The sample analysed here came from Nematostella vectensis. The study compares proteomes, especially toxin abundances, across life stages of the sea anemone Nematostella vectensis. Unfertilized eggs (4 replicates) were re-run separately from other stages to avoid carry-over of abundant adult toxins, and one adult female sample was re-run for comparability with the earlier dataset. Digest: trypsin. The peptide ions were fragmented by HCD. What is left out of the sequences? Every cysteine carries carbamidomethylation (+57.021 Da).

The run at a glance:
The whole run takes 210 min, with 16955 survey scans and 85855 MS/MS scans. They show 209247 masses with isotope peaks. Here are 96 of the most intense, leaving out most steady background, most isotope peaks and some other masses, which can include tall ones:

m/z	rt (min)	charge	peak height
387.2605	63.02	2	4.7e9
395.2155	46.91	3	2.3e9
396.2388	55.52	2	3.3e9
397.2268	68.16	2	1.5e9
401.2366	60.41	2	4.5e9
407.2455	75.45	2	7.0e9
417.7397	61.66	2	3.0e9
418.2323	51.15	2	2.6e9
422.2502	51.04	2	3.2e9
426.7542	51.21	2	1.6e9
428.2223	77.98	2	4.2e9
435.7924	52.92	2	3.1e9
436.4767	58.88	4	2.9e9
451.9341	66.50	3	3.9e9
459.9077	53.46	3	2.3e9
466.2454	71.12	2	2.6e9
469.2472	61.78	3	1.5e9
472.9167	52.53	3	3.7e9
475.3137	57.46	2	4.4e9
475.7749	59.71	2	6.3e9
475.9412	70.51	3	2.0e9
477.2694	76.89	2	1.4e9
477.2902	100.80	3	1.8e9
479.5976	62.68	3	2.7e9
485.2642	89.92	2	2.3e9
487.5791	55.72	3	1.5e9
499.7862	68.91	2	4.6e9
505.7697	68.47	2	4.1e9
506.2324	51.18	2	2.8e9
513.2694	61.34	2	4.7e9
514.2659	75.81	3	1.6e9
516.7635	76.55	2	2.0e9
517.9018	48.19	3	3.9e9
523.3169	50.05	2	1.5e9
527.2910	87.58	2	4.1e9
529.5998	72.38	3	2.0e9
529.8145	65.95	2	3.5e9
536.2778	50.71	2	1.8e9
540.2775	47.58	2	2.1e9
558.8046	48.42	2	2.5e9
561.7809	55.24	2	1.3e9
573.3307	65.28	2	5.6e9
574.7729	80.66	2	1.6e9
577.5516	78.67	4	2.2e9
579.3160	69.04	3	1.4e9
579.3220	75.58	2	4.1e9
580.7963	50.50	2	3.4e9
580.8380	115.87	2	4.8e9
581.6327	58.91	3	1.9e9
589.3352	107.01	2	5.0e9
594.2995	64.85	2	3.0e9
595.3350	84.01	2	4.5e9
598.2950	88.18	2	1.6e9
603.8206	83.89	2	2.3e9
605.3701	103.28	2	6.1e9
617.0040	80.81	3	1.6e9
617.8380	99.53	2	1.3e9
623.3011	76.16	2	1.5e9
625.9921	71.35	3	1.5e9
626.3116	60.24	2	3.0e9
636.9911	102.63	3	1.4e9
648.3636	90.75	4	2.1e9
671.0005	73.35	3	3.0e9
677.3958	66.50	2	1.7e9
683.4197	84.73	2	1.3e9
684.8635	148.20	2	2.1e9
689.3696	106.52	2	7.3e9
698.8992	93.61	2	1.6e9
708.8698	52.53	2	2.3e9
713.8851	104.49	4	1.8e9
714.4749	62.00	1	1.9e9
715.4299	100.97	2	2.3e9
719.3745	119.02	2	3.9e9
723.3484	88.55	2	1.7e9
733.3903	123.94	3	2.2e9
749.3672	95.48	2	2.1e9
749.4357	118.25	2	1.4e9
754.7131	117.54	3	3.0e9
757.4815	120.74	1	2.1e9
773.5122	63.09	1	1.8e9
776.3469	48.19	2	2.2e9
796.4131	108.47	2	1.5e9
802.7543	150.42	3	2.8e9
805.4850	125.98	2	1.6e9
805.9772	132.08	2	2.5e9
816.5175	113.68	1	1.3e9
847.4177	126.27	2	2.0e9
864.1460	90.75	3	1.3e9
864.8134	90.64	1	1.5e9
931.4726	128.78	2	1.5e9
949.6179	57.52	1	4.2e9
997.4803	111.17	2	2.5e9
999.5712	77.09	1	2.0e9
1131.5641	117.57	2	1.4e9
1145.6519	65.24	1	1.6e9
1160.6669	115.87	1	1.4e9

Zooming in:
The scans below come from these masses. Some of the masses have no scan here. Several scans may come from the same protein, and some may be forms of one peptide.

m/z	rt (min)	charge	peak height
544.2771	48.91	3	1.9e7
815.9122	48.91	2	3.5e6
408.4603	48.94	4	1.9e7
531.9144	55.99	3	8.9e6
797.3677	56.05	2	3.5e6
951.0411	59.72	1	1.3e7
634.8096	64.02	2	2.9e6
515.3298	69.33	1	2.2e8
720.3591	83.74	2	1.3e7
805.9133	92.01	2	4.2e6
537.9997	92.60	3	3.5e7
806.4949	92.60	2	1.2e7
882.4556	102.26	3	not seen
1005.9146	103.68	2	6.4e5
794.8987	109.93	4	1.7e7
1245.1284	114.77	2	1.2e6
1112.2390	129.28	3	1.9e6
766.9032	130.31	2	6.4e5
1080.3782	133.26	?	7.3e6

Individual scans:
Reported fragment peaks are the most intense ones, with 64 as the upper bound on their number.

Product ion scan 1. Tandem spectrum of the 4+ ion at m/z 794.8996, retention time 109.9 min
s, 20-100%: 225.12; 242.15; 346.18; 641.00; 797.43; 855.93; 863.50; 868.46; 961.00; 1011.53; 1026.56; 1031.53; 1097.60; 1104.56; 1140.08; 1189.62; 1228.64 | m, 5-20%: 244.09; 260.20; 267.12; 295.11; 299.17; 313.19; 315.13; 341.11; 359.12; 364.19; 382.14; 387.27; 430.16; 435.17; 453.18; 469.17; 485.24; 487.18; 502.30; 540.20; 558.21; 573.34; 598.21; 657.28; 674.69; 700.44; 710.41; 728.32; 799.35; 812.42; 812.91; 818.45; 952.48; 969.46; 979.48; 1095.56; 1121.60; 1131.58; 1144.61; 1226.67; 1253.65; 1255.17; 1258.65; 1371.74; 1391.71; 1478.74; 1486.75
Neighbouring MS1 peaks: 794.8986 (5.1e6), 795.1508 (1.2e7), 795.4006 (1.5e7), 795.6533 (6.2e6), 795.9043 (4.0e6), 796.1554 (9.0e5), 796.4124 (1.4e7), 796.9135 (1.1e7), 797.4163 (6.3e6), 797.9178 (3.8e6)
Ions assigned:
387.27	y3
502.30	y4
573.34	y5
797.43	y7
868.46	y8
1031.53	y9
1144.61	y10
1258.65	y11
1371.74	y12
1486.75	y13
812.42	y14++
855.93	y15++
961.00	y17++
641.00	y17+++
1011.53	y18++
674.69	y18+++
1104.56	y19++
1140.08	y20++
1189.62	y21++
1253.65	y23++
242.15	b2
313.19	b3
485.24	b5
728.32	b8
799.35	b9
969.46	b11
952.48	y17-NH3++
1095.56	y19-H2O++
1131.58	y20-NH3++
225.12	b2-NH3
244.09	int AGD
299.17	int AGAV
315.13	int DAGA
359.12	int AGDD
812.91	y14++ iso1
Suggested sequence: LQAGDDAGAVAWTPISHDLNLYASHADIVR [0.99]
Protein: Nudix hydrolase domain-containing protein (NEMVEDRAFT_v1g136849, A7SXK7)

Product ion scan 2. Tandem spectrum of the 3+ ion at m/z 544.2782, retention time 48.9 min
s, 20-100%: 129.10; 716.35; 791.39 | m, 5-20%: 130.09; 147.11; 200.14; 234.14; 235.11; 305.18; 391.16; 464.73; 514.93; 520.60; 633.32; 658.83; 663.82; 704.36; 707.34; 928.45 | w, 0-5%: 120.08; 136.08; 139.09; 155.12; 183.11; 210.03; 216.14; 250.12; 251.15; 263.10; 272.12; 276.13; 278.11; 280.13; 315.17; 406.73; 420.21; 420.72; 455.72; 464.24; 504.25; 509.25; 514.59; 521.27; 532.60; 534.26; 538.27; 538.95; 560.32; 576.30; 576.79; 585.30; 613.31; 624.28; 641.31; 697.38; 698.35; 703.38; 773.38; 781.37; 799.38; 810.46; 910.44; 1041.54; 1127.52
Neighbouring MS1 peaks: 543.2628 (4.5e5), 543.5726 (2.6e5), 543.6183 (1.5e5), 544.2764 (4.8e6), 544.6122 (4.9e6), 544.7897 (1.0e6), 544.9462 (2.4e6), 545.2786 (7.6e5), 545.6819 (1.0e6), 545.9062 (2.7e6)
Ions assigned:
147.11	y1
234.14	y2
305.18	y3
420.21	y4
534.26	y5
633.32	y6
704.36	y7
791.39	y8
928.45	y9
464.73	y9++
1041.54	y10
521.27	y10++
585.30	y11++
658.83	y12++
716.35	y13++
520.60	y14+++
200.14	b2
315.17	b3
703.38	b6
420.72	b7++
464.24	b8++
663.82	b12++
129.10	y1-H2O
130.09	y1-NH3
216.14	y2-H2O
773.38	y8-H2O
576.30	y11-H2O++
576.79	y11-NH3++
707.34	y13-H2O++
183.11	b2-NH3
910.44	b8-NH3
455.72	b8-NH3++
538.27	precursor-H2O+++
235.11	int DF-CO
251.15	int IH
263.10	int DF
276.13	int FQ
391.16	int DFQ
504.25	int DFQI
120.08	imm(F)
Suggested sequence: AKDFQIHSAVNDASK [0.99]
Protein: Voltage-dependent anion-selective channel protein 2 (NEMVEDRAFT_v1g194326, A7SWS9)

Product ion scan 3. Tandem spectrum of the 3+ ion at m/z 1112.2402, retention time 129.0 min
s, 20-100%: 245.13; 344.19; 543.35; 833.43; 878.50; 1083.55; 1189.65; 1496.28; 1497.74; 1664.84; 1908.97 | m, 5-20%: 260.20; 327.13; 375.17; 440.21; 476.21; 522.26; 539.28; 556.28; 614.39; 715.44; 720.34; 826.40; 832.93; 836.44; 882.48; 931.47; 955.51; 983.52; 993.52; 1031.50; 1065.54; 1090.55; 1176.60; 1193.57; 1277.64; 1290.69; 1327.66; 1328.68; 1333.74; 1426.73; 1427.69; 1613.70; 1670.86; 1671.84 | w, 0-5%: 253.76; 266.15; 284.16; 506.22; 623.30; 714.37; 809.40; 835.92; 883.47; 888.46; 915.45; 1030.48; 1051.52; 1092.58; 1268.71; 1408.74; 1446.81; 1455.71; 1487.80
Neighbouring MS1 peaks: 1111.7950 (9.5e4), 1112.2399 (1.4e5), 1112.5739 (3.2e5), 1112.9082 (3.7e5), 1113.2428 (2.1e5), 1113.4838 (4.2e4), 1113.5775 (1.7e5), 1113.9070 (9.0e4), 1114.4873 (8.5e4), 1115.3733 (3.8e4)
Ions assigned:
260.20	y2
543.35	y5
614.39	y6
715.44	y7
878.50	y8
993.52	y9
1092.58	y10
1189.65	y11
1290.69	y12
1664.84	y15
832.93	y15++
1908.97	y17
1083.55	y19++
1176.60	y20++
1496.28	y26++
245.13	b2
344.19	b3
556.28	b5
882.48	b8
983.52	b9
1426.73	b12
1670.86	b14
835.92	b14++
1408.74	b12-H2O
266.15	int PSV-H2O
284.16	int PSV
327.13	int PDN
375.17	int PNY
440.21	int PDNL
476.21	int PNYT
539.28	int PDNLV
720.34	int PFPNYT
833.43	y15++ iso1
Suggested sequence: FPVPDNLVTWKEPFPNYTPVDYTAPSVLK [0.99]
Protein: Nudix hydrolase domain-containing protein (NEMVEDRAFT_v1g136849, A7SXK7)

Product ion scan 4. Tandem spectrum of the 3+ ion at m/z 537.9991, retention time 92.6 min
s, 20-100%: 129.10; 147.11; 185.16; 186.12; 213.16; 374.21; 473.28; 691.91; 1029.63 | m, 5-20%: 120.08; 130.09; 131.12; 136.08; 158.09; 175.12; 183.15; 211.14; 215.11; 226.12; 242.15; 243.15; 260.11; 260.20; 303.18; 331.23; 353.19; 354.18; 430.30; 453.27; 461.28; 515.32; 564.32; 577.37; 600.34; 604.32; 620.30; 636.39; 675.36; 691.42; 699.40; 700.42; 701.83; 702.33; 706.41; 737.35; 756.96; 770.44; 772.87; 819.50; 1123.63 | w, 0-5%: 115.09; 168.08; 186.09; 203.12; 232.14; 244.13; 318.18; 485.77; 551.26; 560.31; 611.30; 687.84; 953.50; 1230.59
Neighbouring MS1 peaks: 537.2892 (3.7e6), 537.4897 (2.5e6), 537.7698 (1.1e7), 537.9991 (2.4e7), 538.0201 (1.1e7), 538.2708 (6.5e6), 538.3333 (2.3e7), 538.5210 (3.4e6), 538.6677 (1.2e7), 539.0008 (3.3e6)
Ions assigned:
147.11	y1
260.20	y2
331.23	y3
430.30	y4
577.37	y5
706.41	y6
819.50	y7
1029.63	y9
515.32	y9++
636.39	y12++
700.42	y13++
756.96	y14++
213.16	b2
129.10	y1-H2O
130.09	y1-NH3
691.42	y13-H2O++
691.91	y13-NH3++
185.16	a2
158.09	int QG-CO
183.15	int PI-CO
186.09	int QG
186.12	int GK
211.14	int PI
242.15	int LQ
243.15	int GGK
318.18	int FVA
453.27	int PILE
600.34	int PILEF
699.40	int PILEFV
120.08	imm(F)
Suggested sequence: VLQGGKPILEFVAIK [0.99]
Protein: Nudix hydrolase domain-containing protein (NEMVEDRAFT_v1g136849, A7SXK7)

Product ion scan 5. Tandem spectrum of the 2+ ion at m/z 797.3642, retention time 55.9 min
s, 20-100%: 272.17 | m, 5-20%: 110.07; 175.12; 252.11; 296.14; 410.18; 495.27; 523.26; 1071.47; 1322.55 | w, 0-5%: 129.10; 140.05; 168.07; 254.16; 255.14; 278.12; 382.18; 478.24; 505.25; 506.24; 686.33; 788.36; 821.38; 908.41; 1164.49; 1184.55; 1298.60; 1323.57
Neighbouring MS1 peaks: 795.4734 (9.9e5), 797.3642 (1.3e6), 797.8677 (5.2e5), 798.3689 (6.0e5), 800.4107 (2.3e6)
Ions assigned:
175.12	y1
272.17	y2
821.38	y7
908.41	y8
1071.47	y9
1184.55	y10
1298.60	y11
296.14	b3
410.18	b4
523.26	b5
686.33	b6
1322.55	b12
254.16	y2-H2O
255.14	y2-NH3
278.12	b3-H2O
505.25	b5-H2O
506.24	b5-NH3
382.18	a4
495.27	a5
788.36	precursor-H2O++
252.11	int HN
110.07	imm(H)
Suggested sequence: TGHNIYSGYVDDPR [0.90]
Protein: Nudix hydrolase domain-containing protein (NEMVEDRAFT_v1g136849, A7SXK7)

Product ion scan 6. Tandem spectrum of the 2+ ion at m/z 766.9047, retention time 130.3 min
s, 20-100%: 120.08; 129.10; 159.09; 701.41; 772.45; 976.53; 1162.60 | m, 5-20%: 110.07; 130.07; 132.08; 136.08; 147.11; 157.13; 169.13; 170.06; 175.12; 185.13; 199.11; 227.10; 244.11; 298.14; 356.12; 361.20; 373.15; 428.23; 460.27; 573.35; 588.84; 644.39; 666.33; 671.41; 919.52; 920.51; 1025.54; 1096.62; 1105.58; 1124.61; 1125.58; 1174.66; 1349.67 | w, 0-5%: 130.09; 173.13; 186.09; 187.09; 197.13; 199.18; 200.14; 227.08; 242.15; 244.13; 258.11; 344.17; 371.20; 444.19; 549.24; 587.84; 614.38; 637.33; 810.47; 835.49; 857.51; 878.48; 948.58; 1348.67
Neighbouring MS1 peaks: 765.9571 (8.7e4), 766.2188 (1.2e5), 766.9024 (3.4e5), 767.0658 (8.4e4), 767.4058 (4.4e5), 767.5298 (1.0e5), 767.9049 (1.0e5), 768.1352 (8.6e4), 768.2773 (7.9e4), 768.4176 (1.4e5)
Ions assigned:
175.12	y1
361.20	y2
460.27	y3
573.35	y4
644.39	y5
701.41	y6
772.45	y7
919.52	y8
976.53	y9
1105.58	y10
1162.60	y11
1348.67	y12
185.13	b2
428.23	b4
344.17	y2-NH3
666.33	y12-NH3++
157.13	a2
242.15	int GAL
244.11	int WG
373.15	int WGE
120.08	imm(F)
159.09	imm(W)
1349.67	y12 iso1
Suggested sequence: ALWGEGFAGALVWR [0.99]
Protein: Arsenite methyltransferase (NEMVEDRAFT_v1g61262, A7RZB0)

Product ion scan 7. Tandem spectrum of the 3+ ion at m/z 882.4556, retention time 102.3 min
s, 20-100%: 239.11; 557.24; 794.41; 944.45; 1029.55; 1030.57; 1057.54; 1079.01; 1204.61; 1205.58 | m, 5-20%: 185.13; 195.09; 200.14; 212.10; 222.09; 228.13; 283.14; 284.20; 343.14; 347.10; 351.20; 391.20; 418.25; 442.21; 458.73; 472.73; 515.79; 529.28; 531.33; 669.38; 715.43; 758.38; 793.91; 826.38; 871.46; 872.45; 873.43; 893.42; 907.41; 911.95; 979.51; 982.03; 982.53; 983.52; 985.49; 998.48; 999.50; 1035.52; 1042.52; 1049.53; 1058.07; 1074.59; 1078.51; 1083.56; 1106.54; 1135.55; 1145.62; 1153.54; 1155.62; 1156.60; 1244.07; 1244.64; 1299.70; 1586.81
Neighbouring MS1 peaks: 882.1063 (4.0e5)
Ions assigned:
1030.57	y10
515.79	y10++
1145.62	y11
1586.81	y16
793.91	y16++
873.43	b7
944.45	b8
472.73	b8++
1057.54	b9
529.28	b9++
1029.55	a9
212.10	int PGG
343.14	int PGGM
442.21	int PGGMV
557.24	int PGGMVD
794.41	y16++ iso1
Suggested sequence: RKDTGEWAIPGGMVDPGDTVSITLK at M+2 [0.60]
Protein: Nudix hydrolase domain-containing protein (NEMVEDRAFT_v1g136849, A7SXK7), if the peptide is right

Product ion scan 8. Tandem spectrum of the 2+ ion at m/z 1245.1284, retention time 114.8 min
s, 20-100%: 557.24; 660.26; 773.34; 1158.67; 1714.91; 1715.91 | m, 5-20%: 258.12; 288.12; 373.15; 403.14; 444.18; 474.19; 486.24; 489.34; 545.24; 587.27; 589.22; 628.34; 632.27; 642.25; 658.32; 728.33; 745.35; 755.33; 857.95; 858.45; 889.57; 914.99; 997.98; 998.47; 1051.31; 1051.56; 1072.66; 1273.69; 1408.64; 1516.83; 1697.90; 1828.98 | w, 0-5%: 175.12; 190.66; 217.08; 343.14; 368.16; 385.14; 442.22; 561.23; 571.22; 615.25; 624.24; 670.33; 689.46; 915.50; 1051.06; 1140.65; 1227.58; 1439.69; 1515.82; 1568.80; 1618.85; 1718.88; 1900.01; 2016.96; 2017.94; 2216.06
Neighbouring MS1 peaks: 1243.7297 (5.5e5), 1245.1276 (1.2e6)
Ions assigned:
489.34	y4
689.46	y6
889.57	y8
1158.67	y11
1273.69	y12
1714.91	y17
857.95	y17++
217.08	b2
403.14	b4
589.22	b5
660.26	b6
773.34	b7
1140.65	y11-H2O
628.34	y12-H2O++
385.14	b4-H2O
571.22	b5-H2O
642.25	b6-H2O
755.33	b7-H2O
561.23	a5
632.27	a6
745.35	a7
258.12	int WA
288.12	int TGE
343.14	int PGGM
373.15	int GEW
444.18	int GEWA
557.24	int PGGMVD
858.45	y17++ iso1
1715.91	y17 iso1
Suggested sequence: DTGEWAIPGGMVDPGDTVSITLKK at M+2 [0.90]
Protein: Nudix hydrolase domain-containing protein (NEMVEDRAFT_v1g136849, A7SXK7)

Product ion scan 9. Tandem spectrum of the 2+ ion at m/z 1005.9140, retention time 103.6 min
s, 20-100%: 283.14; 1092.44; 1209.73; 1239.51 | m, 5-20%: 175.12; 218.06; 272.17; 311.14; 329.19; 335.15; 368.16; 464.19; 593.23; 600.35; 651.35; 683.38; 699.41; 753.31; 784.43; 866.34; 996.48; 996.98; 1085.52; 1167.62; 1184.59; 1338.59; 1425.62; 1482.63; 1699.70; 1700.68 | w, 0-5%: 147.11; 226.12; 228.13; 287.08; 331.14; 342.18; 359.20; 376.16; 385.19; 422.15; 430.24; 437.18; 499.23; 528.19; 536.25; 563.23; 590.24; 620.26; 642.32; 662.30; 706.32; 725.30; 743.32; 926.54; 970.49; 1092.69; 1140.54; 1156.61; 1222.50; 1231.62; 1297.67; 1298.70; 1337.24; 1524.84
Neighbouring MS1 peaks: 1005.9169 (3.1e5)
Ions assigned:
175.12	y1
335.15	y2
464.19	y3
593.23	y4
706.32	y5
866.34	y6
1092.44	y8
1239.51	y9
620.26	y9++
1338.59	y10
1425.62	y11
1482.63	y12
1699.70	y14
311.14	b2
368.16	b3
528.19	b4
1222.50	y9-NH3
753.31	b7-H2O
283.14	a2
218.06	int GC
422.15	int FGCG
Suggested sequence: YFGCGSVFPECLEECR at M+1 [0.99]
Protein: Arsenite methyltransferase (NEMVEDRAFT_v1g61262, A7RZB0)

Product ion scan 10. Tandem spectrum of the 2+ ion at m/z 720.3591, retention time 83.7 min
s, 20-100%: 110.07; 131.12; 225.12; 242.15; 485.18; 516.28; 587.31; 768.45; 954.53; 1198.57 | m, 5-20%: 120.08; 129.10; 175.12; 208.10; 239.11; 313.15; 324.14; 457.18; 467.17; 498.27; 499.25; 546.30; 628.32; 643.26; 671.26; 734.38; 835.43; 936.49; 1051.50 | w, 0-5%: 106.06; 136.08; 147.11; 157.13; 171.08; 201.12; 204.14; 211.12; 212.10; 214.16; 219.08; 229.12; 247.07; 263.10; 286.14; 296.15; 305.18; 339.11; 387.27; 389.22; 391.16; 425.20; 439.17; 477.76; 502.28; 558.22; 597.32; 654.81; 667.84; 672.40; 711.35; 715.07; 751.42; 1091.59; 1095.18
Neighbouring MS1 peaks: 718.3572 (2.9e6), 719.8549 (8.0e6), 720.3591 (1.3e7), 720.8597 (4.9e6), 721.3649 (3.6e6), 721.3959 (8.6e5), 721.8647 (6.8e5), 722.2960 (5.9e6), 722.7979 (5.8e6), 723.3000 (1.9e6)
Ions assigned:
147.11	y1
204.14	y2
305.18	y3
516.28	y5
587.31	y6
734.38	y7
835.43	y8
936.49	y9
1051.50	y10
1198.57	y11
242.15	b2
389.22	b3
129.10	y1-H2O
498.27	y5-H2O
499.25	y5-NH3
654.81	y12-H2O++
225.12	b2-NH3
214.16	a2
711.35	precursor-H2O++
212.10	int PN
263.10	int FD
313.15	int PNT
391.16	int QFD
120.08	imm(F)
Suggested sequence: LQFDTTFAPNTGK [0.99]
Protein: Voltage-dependent anion-selective channel protein 2 (NEMVEDRAFT_v1g194326, A7SWS9)

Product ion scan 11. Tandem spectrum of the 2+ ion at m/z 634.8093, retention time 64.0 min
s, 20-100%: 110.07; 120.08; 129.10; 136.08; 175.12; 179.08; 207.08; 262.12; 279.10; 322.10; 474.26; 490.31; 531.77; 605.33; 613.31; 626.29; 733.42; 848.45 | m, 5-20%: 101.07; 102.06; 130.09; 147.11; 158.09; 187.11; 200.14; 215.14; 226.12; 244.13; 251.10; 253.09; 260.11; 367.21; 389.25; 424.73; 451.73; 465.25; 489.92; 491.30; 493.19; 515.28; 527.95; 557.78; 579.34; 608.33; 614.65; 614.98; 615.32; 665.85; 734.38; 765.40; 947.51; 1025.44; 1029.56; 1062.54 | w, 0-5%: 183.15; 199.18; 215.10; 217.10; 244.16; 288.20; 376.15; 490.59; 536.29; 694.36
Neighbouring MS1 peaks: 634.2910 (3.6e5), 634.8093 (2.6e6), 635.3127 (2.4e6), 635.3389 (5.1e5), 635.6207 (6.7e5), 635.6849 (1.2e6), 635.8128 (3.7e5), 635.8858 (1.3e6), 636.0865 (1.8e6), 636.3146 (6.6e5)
Ions assigned:
175.12	y1
288.20	y2
389.25	y3
605.33	y5
733.42	y6
367.21	y6++
848.45	y7
424.73	y7++
947.51	y8
474.26	y8++
1062.54	y9
531.77	y9++
207.08	b1
322.10	b2
158.09	y1-NH3
465.25	y8-H2O++
179.08	a1
626.29	precursor-NH3++
187.11	int DV-CO
215.10	int DV
215.14	int TL
244.13	int DK
136.08	imm(Y)
Suggested sequence: (+43.01)-YDVDKDTTLR [0.90]
Protein: Voltage-dependent anion-selective channel protein 2 (NEMVEDRAFT_v1g194326, A7SWS9)

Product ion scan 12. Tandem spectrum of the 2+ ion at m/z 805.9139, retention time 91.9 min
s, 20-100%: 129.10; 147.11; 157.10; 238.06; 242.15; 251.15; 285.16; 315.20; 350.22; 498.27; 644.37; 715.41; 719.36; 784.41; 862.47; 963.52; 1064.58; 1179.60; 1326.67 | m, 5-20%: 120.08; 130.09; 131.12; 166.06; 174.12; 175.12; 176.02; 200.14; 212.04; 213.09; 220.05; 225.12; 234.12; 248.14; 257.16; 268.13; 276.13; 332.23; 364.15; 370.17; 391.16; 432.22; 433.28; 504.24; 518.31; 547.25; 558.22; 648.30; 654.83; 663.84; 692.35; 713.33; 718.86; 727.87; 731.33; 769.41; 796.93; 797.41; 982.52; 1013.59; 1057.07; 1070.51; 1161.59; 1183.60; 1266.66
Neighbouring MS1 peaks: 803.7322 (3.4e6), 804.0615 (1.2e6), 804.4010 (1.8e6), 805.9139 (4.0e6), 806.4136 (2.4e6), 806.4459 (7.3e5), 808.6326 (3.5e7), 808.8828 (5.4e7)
Ions assigned:
147.11	y1
332.23	y3
433.28	y4
644.37	y6
715.41	y7
862.47	y8
963.52	y9
1064.58	y10
1179.60	y11
1326.67	y12
663.84	y12++
727.87	y13++
157.10	b1
285.16	b2
432.22	b3
547.25	b4
648.30	b5
130.09	y1-NH3
315.20	y3-NH3
1161.59	y11-H2O
654.83	y12-H2O++
718.86	y13-H2O++
719.36	y13-NH3++
268.13	b2-NH3
731.33	b6-H2O
129.10	a1
257.16	a2
248.14	int QF-CO
276.13	int QF
364.15	int FDT
370.17	int PNTG
391.16	int QFD
498.27	int PNTGK
120.08	imm(F)
Suggested sequence: (+43.01)-LQFDTTFAPNTGKK [0.85]
Protein: Voltage-dependent anion-selective channel protein 2 (NEMVEDRAFT_v1g194326, A7SWS9)

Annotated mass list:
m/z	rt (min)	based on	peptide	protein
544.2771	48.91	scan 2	AKDFQIHSAVNDASK	Voltage-dependent anion-selective channel protein 2 (A7SWS9)
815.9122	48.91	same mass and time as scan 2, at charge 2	AKDFQIHSAVNDASK	Voltage-dependent anion-selective channel protein 2 (A7SWS9)
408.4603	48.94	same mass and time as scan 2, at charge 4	AKDFQIHSAVNDASK	Voltage-dependent anion-selective channel protein 2 (A7SWS9)
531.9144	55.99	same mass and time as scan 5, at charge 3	TGHNIYSGYVDDPR	Nudix hydrolase domain-containing protein (A7SXK7)
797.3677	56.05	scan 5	TGHNIYSGYVDDPR	Nudix hydrolase domain-containing protein (A7SXK7)
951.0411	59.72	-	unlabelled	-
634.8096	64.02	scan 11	(+43.01)-YDVDKDTTLR	Voltage-dependent anion-selective channel protein 2 (A7SWS9)
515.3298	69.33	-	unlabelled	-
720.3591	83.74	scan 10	LQFDTTFAPNTGK	Voltage-dependent anion-selective channel protein 2 (A7SWS9)
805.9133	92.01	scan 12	(+43.01)-LQFDTTFAPNTGKK	Voltage-dependent anion-selective channel protein 2 (A7SWS9)
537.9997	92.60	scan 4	VLQGGKPILEFVAIK	Nudix hydrolase domain-containing protein (A7SXK7)
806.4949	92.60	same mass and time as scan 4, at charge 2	VLQGGKPILEFVAIK	Nudix hydrolase domain-containing protein (A7SXK7)
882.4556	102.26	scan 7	RKDTGEWAIPGGMVDPGDTVSITLK at M+2 (uncertain)	Nudix hydrolase domain-containing protein (A7SXK7), if the peptide is right
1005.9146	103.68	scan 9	YFGCGSVFPECLEECR at M+1	Arsenite methyltransferase (A7RZB0)
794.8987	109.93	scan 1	LQAGDDAGAVAWTPISHDLNLYASHADIVR	Nudix hydrolase domain-containing protein (A7SXK7)
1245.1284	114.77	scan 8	DTGEWAIPGGMVDPGDTVSITLKK at M+2	Nudix hydrolase domain-containing protein (A7SXK7)
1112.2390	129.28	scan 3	FPVPDNLVTWKEPFPNYTPVDYTAPSVLK	Nudix hydrolase domain-containing protein (A7SXK7)
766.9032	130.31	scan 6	ALWGEGFAGALVWR	Arsenite methyltransferase (A7RZB0)
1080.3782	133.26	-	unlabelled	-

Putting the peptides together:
- Scans 1, 3, 4, 5 and 8: 5 peptides of Nudix hydrolase domain-containing protein (NEMVEDRAFT_v1g136849, A7SXK7). These scans cover residues 19-47, 132-146, 149-172, 202-215 and 242-271 of its 281 residues. Scan 7 may belong here too.
- Scans 2, 10, 11 and 12: 4 peptides of Voltage-dependent anion-selective channel protein 2 (NEMVEDRAFT_v1g194326, A7SWS9). These scans cover residues 98-111, 176-190 and 226-235 of its 284 residues.
- Scans 6 and 9: 2 peptides of Arsenite methyltransferase (NEMVEDRAFT_v1g61262, A7RZB0). These scans cover residues 1-16 and 144-157 of its 266 residues.